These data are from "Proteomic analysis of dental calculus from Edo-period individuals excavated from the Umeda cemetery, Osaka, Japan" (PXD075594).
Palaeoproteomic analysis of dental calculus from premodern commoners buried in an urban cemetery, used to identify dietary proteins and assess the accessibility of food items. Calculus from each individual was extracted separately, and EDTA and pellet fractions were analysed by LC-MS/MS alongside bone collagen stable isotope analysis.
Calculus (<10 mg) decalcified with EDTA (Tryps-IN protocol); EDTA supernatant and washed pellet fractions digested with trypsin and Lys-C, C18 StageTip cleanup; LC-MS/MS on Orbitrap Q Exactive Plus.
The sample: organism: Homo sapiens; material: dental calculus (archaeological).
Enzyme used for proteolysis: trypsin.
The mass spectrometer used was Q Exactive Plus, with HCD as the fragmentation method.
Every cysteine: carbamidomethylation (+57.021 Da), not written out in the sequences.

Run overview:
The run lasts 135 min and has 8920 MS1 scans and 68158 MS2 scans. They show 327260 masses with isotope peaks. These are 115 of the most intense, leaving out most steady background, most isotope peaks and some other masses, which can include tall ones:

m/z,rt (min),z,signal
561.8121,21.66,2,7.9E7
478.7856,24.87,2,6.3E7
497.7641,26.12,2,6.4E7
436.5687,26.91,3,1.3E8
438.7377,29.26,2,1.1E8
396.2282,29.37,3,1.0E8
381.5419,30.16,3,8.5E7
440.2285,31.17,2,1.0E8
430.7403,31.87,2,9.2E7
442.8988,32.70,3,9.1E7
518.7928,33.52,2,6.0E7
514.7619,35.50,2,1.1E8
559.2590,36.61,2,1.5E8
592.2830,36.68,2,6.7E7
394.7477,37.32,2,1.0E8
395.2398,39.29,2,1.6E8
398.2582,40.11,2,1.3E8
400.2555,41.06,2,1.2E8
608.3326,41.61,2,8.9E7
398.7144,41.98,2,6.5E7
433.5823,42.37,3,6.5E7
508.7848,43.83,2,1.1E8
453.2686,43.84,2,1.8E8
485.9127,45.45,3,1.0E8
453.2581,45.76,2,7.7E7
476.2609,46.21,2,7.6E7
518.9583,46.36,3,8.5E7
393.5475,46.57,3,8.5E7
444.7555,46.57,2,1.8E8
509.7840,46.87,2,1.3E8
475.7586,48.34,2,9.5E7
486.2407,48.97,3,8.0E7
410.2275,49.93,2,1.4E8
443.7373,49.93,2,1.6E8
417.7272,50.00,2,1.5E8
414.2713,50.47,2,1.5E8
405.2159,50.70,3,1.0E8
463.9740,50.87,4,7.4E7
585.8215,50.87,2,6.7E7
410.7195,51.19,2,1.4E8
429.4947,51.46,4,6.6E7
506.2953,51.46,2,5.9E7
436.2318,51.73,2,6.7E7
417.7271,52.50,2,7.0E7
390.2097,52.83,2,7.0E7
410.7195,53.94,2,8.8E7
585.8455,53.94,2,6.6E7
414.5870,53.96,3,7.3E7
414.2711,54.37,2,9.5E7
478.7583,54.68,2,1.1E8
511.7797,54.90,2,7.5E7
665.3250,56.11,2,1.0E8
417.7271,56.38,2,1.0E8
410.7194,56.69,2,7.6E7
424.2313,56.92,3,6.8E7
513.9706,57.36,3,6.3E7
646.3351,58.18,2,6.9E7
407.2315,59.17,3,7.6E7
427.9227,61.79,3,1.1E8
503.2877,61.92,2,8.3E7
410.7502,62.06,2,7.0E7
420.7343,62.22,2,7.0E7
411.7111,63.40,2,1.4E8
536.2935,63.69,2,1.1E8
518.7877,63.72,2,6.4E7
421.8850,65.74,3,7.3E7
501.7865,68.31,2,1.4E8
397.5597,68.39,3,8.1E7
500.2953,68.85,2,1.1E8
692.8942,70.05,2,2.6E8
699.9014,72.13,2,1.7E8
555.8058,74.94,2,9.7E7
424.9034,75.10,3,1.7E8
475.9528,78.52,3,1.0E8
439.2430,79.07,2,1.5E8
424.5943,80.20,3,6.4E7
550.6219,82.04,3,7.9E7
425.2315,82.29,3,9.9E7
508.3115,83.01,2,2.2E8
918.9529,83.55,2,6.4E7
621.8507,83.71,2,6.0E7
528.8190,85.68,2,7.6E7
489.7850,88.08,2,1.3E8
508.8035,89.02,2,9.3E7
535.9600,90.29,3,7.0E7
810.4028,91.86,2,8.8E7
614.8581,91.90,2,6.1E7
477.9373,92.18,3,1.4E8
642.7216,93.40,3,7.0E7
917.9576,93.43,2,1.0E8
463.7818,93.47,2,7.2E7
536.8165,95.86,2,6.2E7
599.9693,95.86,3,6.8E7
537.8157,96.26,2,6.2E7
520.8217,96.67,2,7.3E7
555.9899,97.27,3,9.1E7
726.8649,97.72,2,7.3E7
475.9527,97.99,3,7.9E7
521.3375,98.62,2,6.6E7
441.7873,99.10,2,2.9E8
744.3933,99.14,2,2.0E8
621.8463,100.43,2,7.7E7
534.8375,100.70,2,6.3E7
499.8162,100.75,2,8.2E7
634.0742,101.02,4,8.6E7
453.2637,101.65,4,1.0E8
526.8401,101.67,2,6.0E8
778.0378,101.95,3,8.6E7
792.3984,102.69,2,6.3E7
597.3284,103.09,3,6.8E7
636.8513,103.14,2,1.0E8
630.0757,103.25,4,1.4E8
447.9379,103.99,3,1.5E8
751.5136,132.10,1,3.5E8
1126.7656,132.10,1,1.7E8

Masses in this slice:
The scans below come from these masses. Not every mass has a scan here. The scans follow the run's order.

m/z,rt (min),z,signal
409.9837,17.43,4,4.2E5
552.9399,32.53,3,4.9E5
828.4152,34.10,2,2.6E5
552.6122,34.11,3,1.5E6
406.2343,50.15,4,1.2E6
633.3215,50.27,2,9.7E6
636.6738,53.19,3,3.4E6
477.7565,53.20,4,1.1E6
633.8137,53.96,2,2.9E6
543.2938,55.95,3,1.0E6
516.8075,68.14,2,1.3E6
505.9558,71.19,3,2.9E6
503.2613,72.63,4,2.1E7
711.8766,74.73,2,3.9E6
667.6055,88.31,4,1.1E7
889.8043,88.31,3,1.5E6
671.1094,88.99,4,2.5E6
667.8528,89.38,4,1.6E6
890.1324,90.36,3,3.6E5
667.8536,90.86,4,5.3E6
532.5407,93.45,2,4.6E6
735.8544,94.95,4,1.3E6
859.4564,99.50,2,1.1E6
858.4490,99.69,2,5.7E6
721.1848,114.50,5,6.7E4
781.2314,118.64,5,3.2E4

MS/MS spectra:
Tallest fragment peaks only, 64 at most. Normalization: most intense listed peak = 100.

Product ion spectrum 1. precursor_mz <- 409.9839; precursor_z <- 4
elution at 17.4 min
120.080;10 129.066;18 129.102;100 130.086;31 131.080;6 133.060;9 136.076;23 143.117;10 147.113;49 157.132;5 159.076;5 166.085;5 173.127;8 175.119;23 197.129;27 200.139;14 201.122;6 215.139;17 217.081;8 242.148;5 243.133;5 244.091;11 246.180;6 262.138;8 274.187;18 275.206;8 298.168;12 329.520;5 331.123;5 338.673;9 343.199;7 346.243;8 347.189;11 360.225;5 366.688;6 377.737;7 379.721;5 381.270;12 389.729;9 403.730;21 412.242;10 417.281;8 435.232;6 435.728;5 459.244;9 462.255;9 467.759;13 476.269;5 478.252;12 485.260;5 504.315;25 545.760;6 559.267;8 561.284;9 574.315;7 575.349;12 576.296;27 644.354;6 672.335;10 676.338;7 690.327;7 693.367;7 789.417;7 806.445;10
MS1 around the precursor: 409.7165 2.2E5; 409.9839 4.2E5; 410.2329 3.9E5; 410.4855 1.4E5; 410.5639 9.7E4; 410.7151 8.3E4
Potential peptides: {"KLHDQALQQASAAKK": "99%"}
Peak annotations: 129.10 = y1-H2O | 130.09 = y1-NH3 | 147.11 = y1 | 275.21 = y2 | 338.67 = b6-NH3++ | 343.20 = y7-H2O++ | 346.24 = y3 | 347.19 = b6++ | 403.73 = b7++ | 417.28 = y4 | 459.24 = b8-NH3++ | 467.76 = b8++ | 476.27 = b4-H2O | 504.32 = y5 | 575.35 = y6 | 676.34 = b6-NH3 | 693.37 = b6 | 789.42 = b7-NH3 | 806.45 = b7

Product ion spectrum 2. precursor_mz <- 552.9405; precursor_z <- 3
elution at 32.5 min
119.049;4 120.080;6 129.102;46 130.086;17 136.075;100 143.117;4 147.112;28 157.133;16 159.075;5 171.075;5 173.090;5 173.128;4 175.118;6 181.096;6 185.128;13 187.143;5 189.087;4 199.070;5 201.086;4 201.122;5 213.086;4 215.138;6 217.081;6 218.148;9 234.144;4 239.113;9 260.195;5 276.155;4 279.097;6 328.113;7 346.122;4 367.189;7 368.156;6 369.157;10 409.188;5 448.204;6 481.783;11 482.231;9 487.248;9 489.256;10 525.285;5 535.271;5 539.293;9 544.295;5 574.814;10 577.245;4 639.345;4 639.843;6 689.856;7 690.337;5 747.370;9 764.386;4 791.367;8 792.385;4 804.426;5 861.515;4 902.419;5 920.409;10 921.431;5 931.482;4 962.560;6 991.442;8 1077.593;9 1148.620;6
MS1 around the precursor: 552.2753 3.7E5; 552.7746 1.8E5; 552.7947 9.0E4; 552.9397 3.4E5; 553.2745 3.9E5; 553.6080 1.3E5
Potential peptides: {"YN(+0.98)TEADTTARTTLAK": "90%"}
Peak annotations: 129.10 = y1-H2O | 130.09 = y1-NH3 | 136.08 = imm. Y | 147.11 = y1 | 157.13 = LA-CO internal | 173.09 = TA internal | 185.13 = LA internal | 187.14 = TL-CO internal | 189.09 = N(+0.98)T-CO internal | 199.07 = N(+0.98)T-H2O internal | 201.09 = EA internal | 201.12 = y2-NH3 | 215.14 = TL internal | 217.08 = N(+0.98)T internal | 218.15 = y2 | 279.10 = b2 | 328.11 = N(+0.98)TE-H2O internal | 346.12 = N(+0.98)TE internal | 481.78 = y9++ | 539.29 = y10++ | 574.81 = y11++ | 639.35 = y12++ | 639.84 = y12++ iso1 | 689.86 = y13++ | 747.37 = y14++ | 861.52 = y8 | 962.56 = y9 | 1077.59 = y10 | 1148.62 = y11

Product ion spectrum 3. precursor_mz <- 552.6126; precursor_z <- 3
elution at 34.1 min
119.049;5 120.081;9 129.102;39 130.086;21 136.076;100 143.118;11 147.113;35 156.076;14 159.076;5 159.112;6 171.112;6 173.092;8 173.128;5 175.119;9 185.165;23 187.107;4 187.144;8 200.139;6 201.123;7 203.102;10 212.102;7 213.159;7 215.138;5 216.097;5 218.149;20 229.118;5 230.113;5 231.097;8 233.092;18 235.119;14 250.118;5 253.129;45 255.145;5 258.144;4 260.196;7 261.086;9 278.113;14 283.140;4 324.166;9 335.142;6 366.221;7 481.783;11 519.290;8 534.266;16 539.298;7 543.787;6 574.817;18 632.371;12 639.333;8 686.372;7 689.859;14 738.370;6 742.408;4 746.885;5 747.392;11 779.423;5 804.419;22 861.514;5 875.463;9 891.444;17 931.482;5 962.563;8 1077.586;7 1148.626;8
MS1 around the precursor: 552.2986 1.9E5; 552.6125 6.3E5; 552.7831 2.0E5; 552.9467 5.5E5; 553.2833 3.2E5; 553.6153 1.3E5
Relative to scan 2, this peptide measures about 0.98 Da lighter. The peaks in common include that scan's y9, y9++, y10, y10++, y11, y11++, y12++ and y13++. Moved by the same mass, divided by the ion's charge: that scan's b2 to 278.11, y14++ to 746.89.
Potential peptides: {"YNTEADTTARTTLAK": "99%"}
Peak annotations: 129.10 = y1-H2O | 130.09 = y1-NH3 | 136.08 = imm. Y | 147.11 = y1 | 173.09 = TA internal | 187.14 = TL-CO internal | 200.14 = y2-H2O | 201.12 = y2-NH3 | 203.10 = TT internal | 215.14 = TL internal | 216.10 = NT internal | 218.15 = y2 | 231.10 = TE internal | 250.12 = a2 | 261.09 = b2-NH3 | 278.11 = b2 | 481.78 = y9++ | 539.30 = y10++ | 574.82 = y11++ | 639.33 = y12++ | 689.86 = y13++ | 738.37 = y14-NH3++ | 746.89 = y14++ | 861.51 = y8 | 962.56 = y9 | 1077.59 = y10 | 1148.63 = y11

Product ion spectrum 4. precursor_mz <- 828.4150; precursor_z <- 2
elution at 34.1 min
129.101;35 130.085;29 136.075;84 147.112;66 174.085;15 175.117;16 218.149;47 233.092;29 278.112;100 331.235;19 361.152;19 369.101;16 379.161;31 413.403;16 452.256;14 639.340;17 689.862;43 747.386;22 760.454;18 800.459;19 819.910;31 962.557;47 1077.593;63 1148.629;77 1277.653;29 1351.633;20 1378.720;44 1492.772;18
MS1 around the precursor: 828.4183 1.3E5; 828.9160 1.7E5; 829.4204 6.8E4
Same neutral mass as scan 3, in a different charge state and at about the same time. The peaks in common include that scan's b2, y1, y2, y9, y10, y11, y12++ and y13++.
Potential peptides: {"YNTEADTTARTTLAK": "99%"}
Peak annotations: 129.10 = y1-H2O | 130.09 = y1-NH3 | 136.08 = imm. Y | 147.11 = y1 | 218.15 = y2 | 278.11 = b2 | 331.24 = y3 | 361.15 = b3-H2O | 379.16 = b3 | 639.34 = y12++ | 689.86 = y13++ | 760.45 = y7 | 819.91 = precursor-NH3++ | 962.56 = y9 | 1077.59 = y10 | 1148.63 = y11 | 1277.65 = y12 | 1378.72 = y13 | 1492.77 = y14

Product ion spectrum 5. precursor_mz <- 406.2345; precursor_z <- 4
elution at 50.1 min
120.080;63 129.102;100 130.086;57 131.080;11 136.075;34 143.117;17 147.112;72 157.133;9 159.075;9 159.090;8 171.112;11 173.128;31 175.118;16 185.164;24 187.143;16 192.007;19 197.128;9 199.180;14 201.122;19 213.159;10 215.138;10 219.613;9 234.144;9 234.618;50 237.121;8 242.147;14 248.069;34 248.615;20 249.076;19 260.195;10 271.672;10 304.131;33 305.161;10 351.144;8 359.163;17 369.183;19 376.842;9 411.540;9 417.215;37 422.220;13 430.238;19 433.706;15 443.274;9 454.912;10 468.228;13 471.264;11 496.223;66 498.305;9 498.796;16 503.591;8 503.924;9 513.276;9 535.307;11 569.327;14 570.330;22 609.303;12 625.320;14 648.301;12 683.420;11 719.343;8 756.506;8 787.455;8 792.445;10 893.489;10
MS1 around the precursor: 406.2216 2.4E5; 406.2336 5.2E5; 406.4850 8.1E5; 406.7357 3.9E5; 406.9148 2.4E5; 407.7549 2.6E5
Potential peptides: {"SRDHLQEVQRLIK": "99%"}
Peak annotations: 129.10 = y1-H2O | 130.09 = y1-NH3 | 147.11 = y1 | 187.14 = y3++ | 248.62 = b4++ | 260.20 = y2 | 305.16 = b5++ | 359.16 = b3 | 369.18 = b6++ | 417.22 = b10+++ | 433.71 = b7++ | 443.27 = y7++ | 454.91 = b11+++ | 468.23 = a4 | 496.22 = b4 | 498.31 = y8-H2O++ | 498.80 = y8-NH3++ | 513.28 = EVQR internal | 609.30 = b5 | 625.32 = b10++ | 756.51 = y6

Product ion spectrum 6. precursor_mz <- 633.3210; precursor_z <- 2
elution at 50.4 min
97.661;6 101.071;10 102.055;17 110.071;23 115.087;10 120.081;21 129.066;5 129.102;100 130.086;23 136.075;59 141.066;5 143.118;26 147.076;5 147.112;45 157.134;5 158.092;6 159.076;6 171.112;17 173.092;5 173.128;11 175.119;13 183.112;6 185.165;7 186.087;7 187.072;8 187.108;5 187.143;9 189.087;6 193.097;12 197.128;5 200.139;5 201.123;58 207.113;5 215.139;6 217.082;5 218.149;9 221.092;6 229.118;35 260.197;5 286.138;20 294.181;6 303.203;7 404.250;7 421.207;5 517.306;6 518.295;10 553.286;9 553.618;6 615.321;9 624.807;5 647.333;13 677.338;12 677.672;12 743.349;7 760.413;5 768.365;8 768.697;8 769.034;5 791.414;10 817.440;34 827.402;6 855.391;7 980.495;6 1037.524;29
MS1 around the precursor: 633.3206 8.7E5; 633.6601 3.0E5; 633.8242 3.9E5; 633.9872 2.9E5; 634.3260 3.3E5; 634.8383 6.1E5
Potential peptides: {"VEGYGLENTGVK": "99%"}
Peak annotations: 102.06 = imm. E | 129.10 = y1-H2O | 130.09 = y1-NH3 | 136.08 = imm. Y | 141.07 = TG-H2O internal | 143.12 = GL-CO internal | 147.11 = y1 | 159.08 = TG internal | 171.11 = GL internal | 187.07 = EG internal | 193.10 = GY-CO internal | 201.12 = a2 | 221.09 = GY internal | 229.12 = b2 | 286.14 = b3 | 303.20 = y3 | 404.25 = y4 | 518.30 = y5 | 624.81 = precursor-NH3++ | 647.33 = y6 | 760.41 = y7 | 817.44 = y8 | 980.50 = y9 | 1037.52 = y10

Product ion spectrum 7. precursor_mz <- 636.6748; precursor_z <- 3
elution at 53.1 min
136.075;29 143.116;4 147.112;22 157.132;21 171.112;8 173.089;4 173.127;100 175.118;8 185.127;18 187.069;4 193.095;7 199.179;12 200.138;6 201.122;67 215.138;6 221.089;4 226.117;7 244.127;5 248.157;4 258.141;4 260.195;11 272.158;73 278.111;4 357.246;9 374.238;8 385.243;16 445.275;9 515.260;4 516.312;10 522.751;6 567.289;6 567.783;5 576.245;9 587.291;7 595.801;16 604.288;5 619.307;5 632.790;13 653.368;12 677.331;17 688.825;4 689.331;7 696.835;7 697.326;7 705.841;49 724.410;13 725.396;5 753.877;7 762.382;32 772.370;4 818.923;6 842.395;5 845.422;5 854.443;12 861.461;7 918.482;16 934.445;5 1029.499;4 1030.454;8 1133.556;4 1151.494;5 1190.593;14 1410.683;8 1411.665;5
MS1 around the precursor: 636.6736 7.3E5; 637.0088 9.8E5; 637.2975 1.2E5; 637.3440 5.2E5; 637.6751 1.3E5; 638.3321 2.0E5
Potential peptides: {"TVAIIGYGSQGHAHAANLK": "99%"}
Peak annotations: 136.08 = imm. Y | 143.12 = VA-CO internal | 147.11 = y1 | 157.13 = AI-CO internal | 171.11 = VA internal | 173.13 = a2 | 185.13 = AI internal | 193.10 = GY-CO internal | 201.12 = b2 | 221.09 = GY internal | 260.20 = y2 | 272.16 = b3 | 278.11 = GYG internal | 357.25 = a4 | 374.24 = y3 | 385.24 = b4 | 445.28 = y4 | 515.26 = y10-NH3++ | 516.31 = y5 | 567.29 = y11++ | 587.29 = y12-NH3++ | 595.80 = y12++ | 653.37 = y6 | 677.33 = y13++ | 696.84 = y14-H2O++ | 697.33 = y14-NH3++ | 705.84 = y14++ | 724.41 = y7 | 753.88 = y15-NH3++ | 762.38 = y15++ | 818.92 = y16++ | 854.44 = y17++ | 861.46 = y8 | 918.48 = y9 | 1190.59 = y12 | 1410.68 = y14

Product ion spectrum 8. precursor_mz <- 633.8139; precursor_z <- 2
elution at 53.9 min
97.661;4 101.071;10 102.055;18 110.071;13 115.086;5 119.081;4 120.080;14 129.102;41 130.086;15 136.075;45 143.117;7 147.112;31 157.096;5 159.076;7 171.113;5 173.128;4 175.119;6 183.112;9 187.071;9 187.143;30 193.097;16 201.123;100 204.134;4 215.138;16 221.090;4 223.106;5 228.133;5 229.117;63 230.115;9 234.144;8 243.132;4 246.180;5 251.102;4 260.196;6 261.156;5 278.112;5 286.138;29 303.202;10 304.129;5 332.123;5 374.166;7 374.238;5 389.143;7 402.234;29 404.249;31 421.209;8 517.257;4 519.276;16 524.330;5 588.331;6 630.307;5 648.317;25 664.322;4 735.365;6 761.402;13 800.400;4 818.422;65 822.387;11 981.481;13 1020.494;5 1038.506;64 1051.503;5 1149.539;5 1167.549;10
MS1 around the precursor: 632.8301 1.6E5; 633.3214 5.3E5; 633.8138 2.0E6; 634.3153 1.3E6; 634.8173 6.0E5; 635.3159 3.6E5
Compared with scan 6, this peptide measures about 0.99 Da heavier. Recurring here: that scan's b2, b3, y1, y3 and y4. Moved by the same mass: scan 6's y5 to 519.28, y6 to 648.32, y7 to 761.40, y8 to 818.42, y9 to 981.48.
Potential peptides: {"VEGYGLEN(+0.98)TGVK": "99%"}
Peak annotations: 102.06 = imm. E | 129.10 = y1-H2O | 130.09 = y1-NH3 | 136.08 = imm. Y | 143.12 = GL-CO internal | 147.11 = y1 | 157.10 = GV internal | 159.08 = TG internal | 171.11 = GL internal | 187.07 = EG internal | 193.10 = GY-CO internal | 201.12 = a2 | 215.14 = LE-CO internal | 221.09 = GY internal | 229.12 = b2 | 243.13 = LE internal | 246.18 = y2 | 278.11 = GYG internal | 286.14 = b3 | 303.20 = y3 | 404.25 = y4 | 519.28 = y5 | 630.31 = y6-H2O | 648.32 = y6 | 761.40 = y7 | 818.42 = y8 | 981.48 = y9 | 1020.49 = y10-H2O | 1038.51 = y10 | 1149.54 = y11-H2O | 1167.55 = y11

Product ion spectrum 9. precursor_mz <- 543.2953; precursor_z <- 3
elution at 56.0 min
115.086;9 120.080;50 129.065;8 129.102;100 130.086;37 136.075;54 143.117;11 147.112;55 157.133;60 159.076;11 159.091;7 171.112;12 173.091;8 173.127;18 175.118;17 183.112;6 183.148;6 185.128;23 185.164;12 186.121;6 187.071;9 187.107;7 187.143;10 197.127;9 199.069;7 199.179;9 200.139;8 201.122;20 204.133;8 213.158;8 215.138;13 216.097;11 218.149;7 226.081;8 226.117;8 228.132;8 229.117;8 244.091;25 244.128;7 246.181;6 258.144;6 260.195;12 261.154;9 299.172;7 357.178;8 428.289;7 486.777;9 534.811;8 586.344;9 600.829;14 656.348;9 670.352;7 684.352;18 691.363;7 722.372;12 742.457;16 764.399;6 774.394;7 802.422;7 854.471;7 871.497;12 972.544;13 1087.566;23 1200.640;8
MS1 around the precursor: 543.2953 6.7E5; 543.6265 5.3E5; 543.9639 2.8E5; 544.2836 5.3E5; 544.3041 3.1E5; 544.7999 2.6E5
Potential peptides: {"ALNEIDTEASRPALK": "99%"}
Peak annotations: 129.10 = y1-H2O | 130.09 = y1-NH3 | 147.11 = y1 | 157.13 = a2 | 185.13 = b2 | 260.20 = y2 | 299.17 = b3 | 357.18 = LNE internal | 428.29 = y4 | 486.78 = y9++ | 600.83 = y11++ | 656.35 = y12-H2O++ | 722.37 = y13++ | 742.46 = y7 | 854.47 = y8-NH3 | 871.50 = y8 | 972.54 = y9 | 1087.57 = y10 | 1200.64 = y11

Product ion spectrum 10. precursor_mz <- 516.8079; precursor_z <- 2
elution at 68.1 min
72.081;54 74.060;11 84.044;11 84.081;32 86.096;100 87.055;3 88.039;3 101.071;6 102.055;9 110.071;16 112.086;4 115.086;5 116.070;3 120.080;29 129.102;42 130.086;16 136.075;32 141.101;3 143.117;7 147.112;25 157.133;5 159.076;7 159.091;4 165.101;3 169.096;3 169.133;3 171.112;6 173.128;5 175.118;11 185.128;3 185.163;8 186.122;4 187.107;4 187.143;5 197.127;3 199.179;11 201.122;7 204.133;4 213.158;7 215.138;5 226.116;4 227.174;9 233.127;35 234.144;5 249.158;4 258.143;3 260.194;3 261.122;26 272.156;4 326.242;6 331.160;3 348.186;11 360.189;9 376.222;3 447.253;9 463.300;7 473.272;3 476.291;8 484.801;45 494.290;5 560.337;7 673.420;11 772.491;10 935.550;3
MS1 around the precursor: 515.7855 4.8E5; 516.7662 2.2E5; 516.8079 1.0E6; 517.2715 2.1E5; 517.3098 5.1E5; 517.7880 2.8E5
Potential peptides: {"PYVLIVNSK": "99%"}
Peak annotations: 72.08 = imm. V | 84.08 = imm. K-NH3 | 86.10 = imm. L/I | 87.06 = imm. N | 129.10 = y1-H2O | 130.09 = y1-NH3 | 136.08 = imm. Y | 147.11 = y1 | 185.16 = VL-CO internal | 199.18 = LI-CO internal | 213.16 = VL internal | 227.17 = LI internal | 233.13 = a2 | 234.14 = y2 | 261.12 = b2 | 272.16 = y5-NH3++ | 326.24 = VLI internal | 331.16 = y3-NH3 | 348.19 = y3 | 360.19 = b3 | 376.22 = YVL internal | 447.25 = y4 | 473.27 = b4 | 560.34 = y5 | 673.42 = y6 | 772.49 = y7 | 935.55 = y8

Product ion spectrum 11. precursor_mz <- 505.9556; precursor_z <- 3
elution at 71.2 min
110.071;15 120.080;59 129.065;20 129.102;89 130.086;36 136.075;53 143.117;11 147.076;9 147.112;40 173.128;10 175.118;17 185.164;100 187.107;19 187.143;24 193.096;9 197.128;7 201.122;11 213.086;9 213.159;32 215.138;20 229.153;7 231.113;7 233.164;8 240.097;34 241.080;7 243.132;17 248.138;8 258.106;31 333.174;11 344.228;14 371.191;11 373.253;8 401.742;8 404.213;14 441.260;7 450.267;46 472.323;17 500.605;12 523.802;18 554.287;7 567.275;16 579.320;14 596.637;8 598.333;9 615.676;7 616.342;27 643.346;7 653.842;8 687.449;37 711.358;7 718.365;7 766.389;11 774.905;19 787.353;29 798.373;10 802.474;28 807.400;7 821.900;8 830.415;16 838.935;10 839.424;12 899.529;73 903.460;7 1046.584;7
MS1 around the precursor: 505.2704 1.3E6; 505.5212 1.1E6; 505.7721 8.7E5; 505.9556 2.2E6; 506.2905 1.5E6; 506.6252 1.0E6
Potential peptides: {"VLEQFPN(+0.98)SKVVVR": "99%"}
Peak annotations: 120.08 = imm. F | 175.12 = y1 | 185.16 = a2 | 213.16 = b2 | 344.23 = y6++ | 371.19 = LEQ internal | 373.25 = y3 | 401.74 = y7++ | 441.26 = y8-H2O++ | 450.27 = y8++ | 472.32 = y4 | 523.80 = y9++ | 579.32 = y10-NH3++ | 643.35 = y11-H2O++ | 687.45 = y6 | 802.47 = y7 | 899.53 = y8

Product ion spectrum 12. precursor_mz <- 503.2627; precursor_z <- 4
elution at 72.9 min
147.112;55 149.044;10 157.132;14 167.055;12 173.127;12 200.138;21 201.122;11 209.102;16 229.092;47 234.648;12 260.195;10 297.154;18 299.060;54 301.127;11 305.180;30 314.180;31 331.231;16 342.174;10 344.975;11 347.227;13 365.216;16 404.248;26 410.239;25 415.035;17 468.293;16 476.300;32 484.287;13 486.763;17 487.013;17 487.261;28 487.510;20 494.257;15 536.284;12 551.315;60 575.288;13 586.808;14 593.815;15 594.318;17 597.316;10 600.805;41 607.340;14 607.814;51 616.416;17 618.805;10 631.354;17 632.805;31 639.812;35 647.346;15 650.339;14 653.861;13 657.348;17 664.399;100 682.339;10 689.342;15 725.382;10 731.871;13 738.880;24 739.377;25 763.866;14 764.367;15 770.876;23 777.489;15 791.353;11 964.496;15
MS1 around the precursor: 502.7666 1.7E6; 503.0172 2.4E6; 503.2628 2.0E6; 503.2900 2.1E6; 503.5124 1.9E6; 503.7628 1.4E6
Potential peptides: unidentified

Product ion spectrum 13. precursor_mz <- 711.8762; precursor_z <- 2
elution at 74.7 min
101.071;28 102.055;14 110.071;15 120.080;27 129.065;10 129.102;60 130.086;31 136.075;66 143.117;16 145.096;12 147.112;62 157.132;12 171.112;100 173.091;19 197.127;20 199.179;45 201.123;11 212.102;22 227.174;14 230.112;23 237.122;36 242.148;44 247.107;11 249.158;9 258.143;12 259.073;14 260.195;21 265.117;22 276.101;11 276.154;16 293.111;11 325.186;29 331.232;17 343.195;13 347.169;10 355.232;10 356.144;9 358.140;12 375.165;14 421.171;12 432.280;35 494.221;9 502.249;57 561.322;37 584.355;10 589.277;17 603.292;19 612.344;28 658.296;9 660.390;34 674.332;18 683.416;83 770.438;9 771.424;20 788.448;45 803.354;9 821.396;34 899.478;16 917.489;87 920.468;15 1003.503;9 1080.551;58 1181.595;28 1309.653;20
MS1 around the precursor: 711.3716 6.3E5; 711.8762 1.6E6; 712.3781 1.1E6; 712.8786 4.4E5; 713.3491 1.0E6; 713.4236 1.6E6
Potential peptides: {"LGATYEQVETAIK": "99%"}
Peak annotations: 101.07 = imm. Q | 102.06 = imm. E | 129.07 = GA internal | 129.10 = y1-H2O | 130.09 = y1-NH3 | 136.08 = imm. Y | 143.12 = a2 | 145.10 = AT-CO internal | 147.11 = y1 | 171.11 = b2 | 173.09 = AT internal | 212.10 = GAT-H2O internal | 230.11 = GAT internal | 237.12 = TY-CO internal | 242.15 = b3 | 247.11 = TY-H2O internal | 260.20 = y2 | 265.12 = TY internal | 293.11 = YE internal | 325.19 = b4-H2O | 331.23 = y3 | 343.20 = b4 | 421.17 = YEQ internal | 432.28 = y4 | 561.32 = y5 | 660.39 = y6 | 770.44 = y7-H2O | 771.42 = y7-NH3 | 788.45 = y7 | 899.48 = y8-H2O | 917.49 = y8 | 1080.55 = y9 | 1181.60 = y10 | 1309.65 = y12

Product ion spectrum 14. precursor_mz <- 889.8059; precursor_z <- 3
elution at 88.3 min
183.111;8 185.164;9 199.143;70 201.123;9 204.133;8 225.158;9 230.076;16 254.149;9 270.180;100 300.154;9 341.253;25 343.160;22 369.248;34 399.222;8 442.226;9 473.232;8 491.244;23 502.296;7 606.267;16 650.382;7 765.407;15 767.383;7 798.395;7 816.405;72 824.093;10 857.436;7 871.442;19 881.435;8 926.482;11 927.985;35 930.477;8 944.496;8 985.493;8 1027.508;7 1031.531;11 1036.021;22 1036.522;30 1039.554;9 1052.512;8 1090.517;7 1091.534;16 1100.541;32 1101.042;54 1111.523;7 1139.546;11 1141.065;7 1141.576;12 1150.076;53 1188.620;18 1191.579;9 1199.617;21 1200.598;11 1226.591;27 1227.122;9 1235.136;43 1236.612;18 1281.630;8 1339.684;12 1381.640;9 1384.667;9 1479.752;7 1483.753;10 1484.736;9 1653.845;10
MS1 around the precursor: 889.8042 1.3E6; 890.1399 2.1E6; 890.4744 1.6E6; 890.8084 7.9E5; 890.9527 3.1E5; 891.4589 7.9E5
Potential peptides: {"VVAVVETELPDRNAPFKPVDEQSK": "90%"}
Peak annotations: 199.14 = b2 | 270.18 = b3 | 341.25 = a4 | 369.25 = b4 | 399.22 = AVVE internal | 473.23 = y4-H2O | 491.24 = y4 | 606.27 = y5 | 930.48 = y8 | 985.49 = y17++ | 1027.51 = y18-NH3++ | 1036.02 = y18++ | 1036.52 = y18++ iso1 | 1091.53 = y19-H2O++ | 1100.54 = y19++ | 1101.04 = y19++ iso1 | 1141.07 = y20-H2O++ | 1141.58 = y20-H2O++ iso1 | 1150.08 = y20++ | 1199.62 = y21++ | 1235.14 = y22++

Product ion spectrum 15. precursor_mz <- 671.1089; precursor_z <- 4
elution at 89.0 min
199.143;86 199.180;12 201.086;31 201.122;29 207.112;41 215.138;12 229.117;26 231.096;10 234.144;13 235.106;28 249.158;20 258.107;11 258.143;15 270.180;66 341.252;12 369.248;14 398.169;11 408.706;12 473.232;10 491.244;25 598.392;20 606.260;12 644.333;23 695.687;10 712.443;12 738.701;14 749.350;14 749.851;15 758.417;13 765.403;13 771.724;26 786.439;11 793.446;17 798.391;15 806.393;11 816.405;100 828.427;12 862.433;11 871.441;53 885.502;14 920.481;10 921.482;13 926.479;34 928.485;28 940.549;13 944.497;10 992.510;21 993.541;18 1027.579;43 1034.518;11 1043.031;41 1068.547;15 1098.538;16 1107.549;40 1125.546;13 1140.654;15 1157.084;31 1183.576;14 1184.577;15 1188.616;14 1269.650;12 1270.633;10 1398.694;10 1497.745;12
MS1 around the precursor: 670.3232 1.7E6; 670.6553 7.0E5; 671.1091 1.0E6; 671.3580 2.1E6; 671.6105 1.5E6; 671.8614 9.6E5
Potential peptides: no peptide assigned

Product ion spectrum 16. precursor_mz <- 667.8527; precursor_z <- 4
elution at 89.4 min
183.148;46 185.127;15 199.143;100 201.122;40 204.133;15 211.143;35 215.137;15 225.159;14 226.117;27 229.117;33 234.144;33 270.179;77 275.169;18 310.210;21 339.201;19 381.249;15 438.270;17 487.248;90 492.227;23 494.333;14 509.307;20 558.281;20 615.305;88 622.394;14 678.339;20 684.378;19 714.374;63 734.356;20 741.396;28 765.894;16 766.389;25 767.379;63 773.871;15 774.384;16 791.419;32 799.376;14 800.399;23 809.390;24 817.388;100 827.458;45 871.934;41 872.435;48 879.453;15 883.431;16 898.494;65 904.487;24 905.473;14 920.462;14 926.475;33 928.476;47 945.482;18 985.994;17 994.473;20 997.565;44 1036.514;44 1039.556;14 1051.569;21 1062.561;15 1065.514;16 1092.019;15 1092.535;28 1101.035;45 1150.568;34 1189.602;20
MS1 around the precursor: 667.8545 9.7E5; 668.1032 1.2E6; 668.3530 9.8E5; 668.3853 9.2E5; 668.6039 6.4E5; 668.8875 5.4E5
Compared with scan 14, this peptide measures about 0.99 Da heavier. Shared peaks include scan 14's b2 and b3. Shifted by that mass, divided by the ion's charge: scan 14's y4 to 492.23, y17++ to 985.99, y18++ to 1036.51, y19++ to 1101.04, y20++ to 1150.57.
Potential peptides: {"VVAVVETELPDRNAPFKPVDEQ(+0.98)SK": "80%", "VVAVVETELPDRN(+0.98)APFKPVDEQSK": "5%"}
Peak annotations (best match): 199.14 = b2 | 234.14 = y2 | 270.18 = b3 | 492.23 = y4 | 615.31 = y11-NH3++ | 734.36 = y19+++ | 767.38 = y20+++ | 800.40 = y21+++ | 985.99 = y17++ | 1036.51 = y18++ | 1092.02 = y19-H2O++ | 1101.04 = y19++ | 1150.57 = y20++

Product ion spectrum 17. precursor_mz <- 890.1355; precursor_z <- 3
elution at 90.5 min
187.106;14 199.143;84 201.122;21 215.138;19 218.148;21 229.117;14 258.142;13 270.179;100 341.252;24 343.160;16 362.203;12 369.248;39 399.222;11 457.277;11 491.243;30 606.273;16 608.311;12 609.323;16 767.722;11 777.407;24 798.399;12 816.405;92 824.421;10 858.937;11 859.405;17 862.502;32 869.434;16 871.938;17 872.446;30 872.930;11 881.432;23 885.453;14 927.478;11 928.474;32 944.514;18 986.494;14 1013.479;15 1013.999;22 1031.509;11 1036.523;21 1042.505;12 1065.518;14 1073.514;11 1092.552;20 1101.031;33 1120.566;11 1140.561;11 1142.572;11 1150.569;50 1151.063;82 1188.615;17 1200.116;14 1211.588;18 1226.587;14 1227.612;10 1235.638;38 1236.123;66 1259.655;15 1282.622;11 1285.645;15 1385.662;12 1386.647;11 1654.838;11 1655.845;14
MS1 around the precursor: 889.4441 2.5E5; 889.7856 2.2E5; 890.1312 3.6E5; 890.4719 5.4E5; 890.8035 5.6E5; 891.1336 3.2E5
Compared with scan 14, the neutral mass is about 0.99 Da heavier. The peaks in common include scan 14's b2, b3, b4, y4 and y5. Shifted by that mass, divided by the ion's charge: that scan's y18++ to 1036.52, y19++ to 1101.03, y20++ to 1150.57, y21++ to 1200.12, y22++ to 1235.64.
Potential peptides: {"VVAVVETELPDRN(+0.98)APFKPVDEQSK": "80%"}
Peak annotations: 199.14 = b2 | 270.18 = b3 | 341.25 = a4 | 362.20 = y3 | 369.25 = b4 | 399.22 = AVVE internal | 491.24 = y4 | 606.27 = y5 | 816.41 = y14++ | 1036.52 = y18++ | 1101.03 = y19++ | 1150.57 = y20++ | 1151.06 = y20++ iso1 | 1200.12 = y21++ | 1235.64 = y22++

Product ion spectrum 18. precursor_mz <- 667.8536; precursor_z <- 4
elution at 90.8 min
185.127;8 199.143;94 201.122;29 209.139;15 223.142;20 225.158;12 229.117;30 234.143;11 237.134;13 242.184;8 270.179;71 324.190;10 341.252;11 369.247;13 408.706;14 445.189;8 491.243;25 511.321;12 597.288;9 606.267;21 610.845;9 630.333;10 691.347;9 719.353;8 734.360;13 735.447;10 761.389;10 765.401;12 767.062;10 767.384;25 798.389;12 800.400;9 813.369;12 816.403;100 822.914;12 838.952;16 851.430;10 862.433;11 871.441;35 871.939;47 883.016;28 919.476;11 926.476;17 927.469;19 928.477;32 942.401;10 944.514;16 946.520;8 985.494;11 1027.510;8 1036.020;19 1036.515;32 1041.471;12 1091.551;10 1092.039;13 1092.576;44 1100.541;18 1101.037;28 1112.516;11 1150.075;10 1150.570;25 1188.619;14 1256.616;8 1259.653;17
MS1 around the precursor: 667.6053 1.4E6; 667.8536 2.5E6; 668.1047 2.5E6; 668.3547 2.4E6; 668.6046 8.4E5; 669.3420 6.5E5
Potential peptides: {"VVAVVETELPDRNAPFKPVDEQSK with an M+1 precursor": "85%"}
Peak annotations: 199.14 = b2 | 234.14 = y2 | 242.18 = a3 | 270.18 = b3 | 341.25 = a4 | 369.25 = b4 | 491.24 = y4 | 606.27 = y5 | 985.49 = y17++ | 1027.51 = y18-NH3++ | 1036.02 = y18++ | 1036.52 = y18++ iso1 | 1100.54 = y19++ | 1101.04 = y19++ iso1 | 1150.08 = y20++ | 1150.57 = y20++ iso1

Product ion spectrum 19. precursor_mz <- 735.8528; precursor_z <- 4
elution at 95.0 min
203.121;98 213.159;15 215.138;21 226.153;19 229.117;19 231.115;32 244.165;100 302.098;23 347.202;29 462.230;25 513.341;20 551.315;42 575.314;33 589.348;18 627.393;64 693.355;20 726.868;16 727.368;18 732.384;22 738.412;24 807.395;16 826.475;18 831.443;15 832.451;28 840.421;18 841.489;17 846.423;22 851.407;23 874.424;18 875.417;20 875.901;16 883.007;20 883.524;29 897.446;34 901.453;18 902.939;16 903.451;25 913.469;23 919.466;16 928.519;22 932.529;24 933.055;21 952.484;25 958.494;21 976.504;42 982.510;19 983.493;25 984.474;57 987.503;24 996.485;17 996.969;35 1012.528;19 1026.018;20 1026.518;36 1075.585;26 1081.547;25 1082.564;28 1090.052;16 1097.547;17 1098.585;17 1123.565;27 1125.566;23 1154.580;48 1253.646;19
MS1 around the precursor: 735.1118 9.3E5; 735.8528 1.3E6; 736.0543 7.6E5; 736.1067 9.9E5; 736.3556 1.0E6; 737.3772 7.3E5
Potential peptides: {"VMSADDAAQFVNHGDKVGISGFTGAGYPK with an M+1 precursor": "95%"}
Peak annotations: 203.12 = a2 | 226.15 = y2-H2O | 231.12 = b2 | 244.17 = y2 | 302.10 = ADD internal | 693.36 = y7 | 840.42 = y8 | 897.45 = y9 | 952.48 = y19++ | 984.47 = y10 | 1026.02 = y20++ | 1026.52 = y20++ iso1 | 1090.05 = y21++ | 1125.57 = y22++ | 1154.58 = y12 | 1253.65 = y13

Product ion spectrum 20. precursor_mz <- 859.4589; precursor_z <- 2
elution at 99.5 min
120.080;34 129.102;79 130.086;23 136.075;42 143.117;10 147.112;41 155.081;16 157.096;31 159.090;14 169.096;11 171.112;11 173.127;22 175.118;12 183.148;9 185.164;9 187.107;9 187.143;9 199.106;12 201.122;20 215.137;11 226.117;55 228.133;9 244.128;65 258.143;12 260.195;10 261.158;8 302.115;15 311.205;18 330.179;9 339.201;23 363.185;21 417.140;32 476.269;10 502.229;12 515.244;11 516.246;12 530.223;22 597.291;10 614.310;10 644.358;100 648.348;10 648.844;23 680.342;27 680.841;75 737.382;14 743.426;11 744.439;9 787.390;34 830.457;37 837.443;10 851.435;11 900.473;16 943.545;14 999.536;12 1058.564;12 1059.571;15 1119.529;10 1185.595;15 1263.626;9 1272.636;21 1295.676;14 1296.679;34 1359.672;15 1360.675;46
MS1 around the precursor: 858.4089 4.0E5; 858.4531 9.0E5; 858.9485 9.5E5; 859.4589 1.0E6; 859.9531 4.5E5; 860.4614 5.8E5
Potential peptides: {"GVSLPGM(+15.99)DISVPALSEK with an M+2 precursor": "55%", "GVSLP(+15.99)GMDISVPALSEK with an M+2 precursor": "35%"}
Peak annotations (best match): 129.10 = a2 | 130.09 = y1-NH3 | 147.11 = y1 | 155.08 = PG internal | 157.10 = b2 | 169.10 = PA internal | 173.13 = SL-CO internal | 187.11 = VS internal | 201.12 = SL internal | 226.12 = b3-H2O | 244.13 = b3 | 258.14 = y2-H2O | 302.12 = PGM(+15.99) internal | 339.20 = b4-H2O | 363.19 = y3 | 417.14 = PGM(+15.99)D internal | 476.27 = y4 | 530.22 = PGM(+15.99)DI internal | 644.36 = y6 | 680.34 = y13++ | 680.84 = y13++ iso1 | 743.43 = y7 | 830.46 = y8 | 943.55 = y9 | 1058.56 = y10 | 1059.57 = y10 iso1 | 1295.68 = y13-CH4SO | 1296.68 = y13-CH4SO iso1 | 1359.67 = y13 | 1360.68 = y13 iso1

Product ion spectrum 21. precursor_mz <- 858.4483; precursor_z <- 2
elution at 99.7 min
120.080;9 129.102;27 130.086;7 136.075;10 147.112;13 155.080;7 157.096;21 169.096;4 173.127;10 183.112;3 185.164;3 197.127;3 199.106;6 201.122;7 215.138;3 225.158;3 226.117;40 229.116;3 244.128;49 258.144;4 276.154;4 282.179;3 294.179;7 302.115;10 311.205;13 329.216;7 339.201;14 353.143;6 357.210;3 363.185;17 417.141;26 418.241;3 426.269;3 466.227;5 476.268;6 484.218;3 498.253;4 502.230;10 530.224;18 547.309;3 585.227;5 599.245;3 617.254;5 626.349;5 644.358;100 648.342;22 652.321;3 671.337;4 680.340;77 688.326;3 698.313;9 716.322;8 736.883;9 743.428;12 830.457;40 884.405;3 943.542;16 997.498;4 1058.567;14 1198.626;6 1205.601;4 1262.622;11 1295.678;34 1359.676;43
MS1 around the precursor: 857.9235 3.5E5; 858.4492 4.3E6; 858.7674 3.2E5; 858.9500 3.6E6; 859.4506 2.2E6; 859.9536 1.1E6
Potential peptides: {"GVSLPGM(+15.99)DISVPALSEK": "99%"}
Peak annotations: 129.10 = a2 | 130.09 = y1-NH3 | 147.11 = y1 | 155.08 = PG internal | 157.10 = b2 | 169.10 = PA internal | 173.13 = SL-CO internal | 183.11 = SL-H2O internal | 197.13 = VP internal | 201.12 = SL internal | 226.12 = b3-H2O | 229.12 = DI internal | 244.13 = b3 | 258.14 = y2-H2O | 276.15 = y2 | 282.18 = PAL internal | 302.12 = PGM(+15.99) internal | 329.22 = a4 | 339.20 = b4-H2O | 357.21 = b4 | 363.19 = y3 | 417.14 = PGM(+15.99)D internal | 476.27 = y4 | 498.25 = PALSE internal | 530.22 = PGM(+15.99)DI internal | 547.31 = y5 | 617.25 = PGM(+15.99)DIS internal | 626.35 = y6-H2O | 644.36 = y6 | 648.34 = y13-CH4SO++ | 671.34 = y13-H2O++ | 680.34 = y13++ | 736.88 = y14++ | 743.43 = y7 | 830.46 = y8 | 943.54 = y9 | 1058.57 = y10 | 1198.63 = y12-CH4SO | 1205.60 = y11 | 1262.62 = y12 | 1295.68 = y13-CH4SO | 1359.68 = y13

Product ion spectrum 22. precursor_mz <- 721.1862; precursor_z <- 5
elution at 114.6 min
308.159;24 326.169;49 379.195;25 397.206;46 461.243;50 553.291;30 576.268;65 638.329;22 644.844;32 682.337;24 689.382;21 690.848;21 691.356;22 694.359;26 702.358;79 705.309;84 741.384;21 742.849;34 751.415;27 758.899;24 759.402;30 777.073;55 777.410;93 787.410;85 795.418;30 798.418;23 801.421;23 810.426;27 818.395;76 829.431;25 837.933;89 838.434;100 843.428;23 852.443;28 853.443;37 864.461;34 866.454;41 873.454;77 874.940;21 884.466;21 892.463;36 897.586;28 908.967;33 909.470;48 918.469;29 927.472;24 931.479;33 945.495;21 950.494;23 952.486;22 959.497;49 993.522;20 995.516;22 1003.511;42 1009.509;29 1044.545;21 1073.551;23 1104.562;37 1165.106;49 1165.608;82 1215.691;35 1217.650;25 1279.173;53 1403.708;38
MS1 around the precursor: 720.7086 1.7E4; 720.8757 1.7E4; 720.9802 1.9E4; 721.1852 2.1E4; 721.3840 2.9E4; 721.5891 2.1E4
Potential peptides: {"ALIENVHAREILDSRGNPTLEVEILLEDGASAR with an M+1 precursor": "90%"}
Peak annotations: 461.24 = y5 | 576.27 = y6 | 705.31 = y7 | 759.40 = b7-H2O | 777.07 = b21+++ | 777.41 = b7 | 818.40 = y8 | 866.45 = y24+++ | 918.47 = y25+++ | 931.48 = y9 | 993.52 = b18++ | 1165.11 = b21++ | 1165.61 = b21++ iso1 | 1279.17 = b23++

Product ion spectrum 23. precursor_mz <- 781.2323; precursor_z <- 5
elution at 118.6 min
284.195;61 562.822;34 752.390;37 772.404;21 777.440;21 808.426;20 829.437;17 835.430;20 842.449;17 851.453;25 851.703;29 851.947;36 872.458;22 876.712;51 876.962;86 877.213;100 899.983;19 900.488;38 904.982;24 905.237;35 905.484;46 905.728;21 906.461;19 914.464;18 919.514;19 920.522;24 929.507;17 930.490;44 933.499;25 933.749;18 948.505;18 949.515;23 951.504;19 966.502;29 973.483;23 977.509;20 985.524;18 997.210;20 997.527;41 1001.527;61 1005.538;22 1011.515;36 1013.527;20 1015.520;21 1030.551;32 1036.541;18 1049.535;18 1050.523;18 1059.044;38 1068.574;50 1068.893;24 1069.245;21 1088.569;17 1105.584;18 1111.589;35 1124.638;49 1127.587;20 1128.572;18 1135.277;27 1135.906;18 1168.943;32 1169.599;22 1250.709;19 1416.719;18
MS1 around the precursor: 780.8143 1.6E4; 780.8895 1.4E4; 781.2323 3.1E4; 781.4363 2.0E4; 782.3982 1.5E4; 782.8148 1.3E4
Potential peptides: {"VALLTAELTSPRPLIAHDAAPFSEATQRELDLIAAAK with an M+2 precursor": "60%"}
Peak annotations: 284.20 = b3 | 808.43 = y15++ | 930.49 = y17++ | 1001.53 = y19++ | 1030.55 = y29+++ | 1050.52 = y20-NH3++ | 1059.04 = y20++ | 1105.58 = b31+++ | 1127.59 = y21++

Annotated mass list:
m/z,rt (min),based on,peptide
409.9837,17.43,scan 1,KLHDQALQQASAAKK
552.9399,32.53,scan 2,YN(+0.98)TEADTTARTTLAK
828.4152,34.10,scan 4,YNTEADTTARTTLAK
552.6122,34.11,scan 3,YNTEADTTARTTLAK
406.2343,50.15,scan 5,SRDHLQEVQRLIK
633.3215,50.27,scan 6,VEGYGLENTGVK
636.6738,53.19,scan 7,TVAIIGYGSQGHAHAANLK
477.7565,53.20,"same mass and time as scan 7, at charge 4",TVAIIGYGSQGHAHAANLK
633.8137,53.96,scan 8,VEGYGLEN(+0.98)TGVK
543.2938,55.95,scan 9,ALNEIDTEASRPALK
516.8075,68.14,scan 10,PYVLIVNSK
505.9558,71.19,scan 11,VLEQFPN(+0.98)SKVVVR
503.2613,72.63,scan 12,unknown
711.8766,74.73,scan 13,LGATYEQVETAIK
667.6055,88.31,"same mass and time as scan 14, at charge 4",VVAVVETELPDRNAPFKPVDEQSK
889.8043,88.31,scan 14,VVAVVETELPDRNAPFKPVDEQSK
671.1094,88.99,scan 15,unknown
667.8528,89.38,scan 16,VVAVVETELPDRNAPFKPVDEQ(+0.98)SK (site uncertain)
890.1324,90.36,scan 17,VVAVVETELPDRN(+0.98)APFKPVDEQSK (uncertain)
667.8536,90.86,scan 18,VVAVVETELPDRNAPFKPVDEQSK with an M+1 precursor
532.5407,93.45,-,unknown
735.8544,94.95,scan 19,VMSADDAAQFVNHGDKVGISGFTGAGYPK with an M+1 precursor
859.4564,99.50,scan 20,GVSLPGM(+15.99)DISVPALSEK with an M+2 precursor (site uncertain)
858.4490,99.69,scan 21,GVSLPGM(+15.99)DISVPALSEK
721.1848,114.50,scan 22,ALIENVHAREILDSRGNPTLEVEILLEDGASAR with an M+1 precursor
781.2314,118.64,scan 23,VALLTAELTSPRPLIAHDAAPFSEATQRELDLIAAAK with an M+2 precursor (uncertain)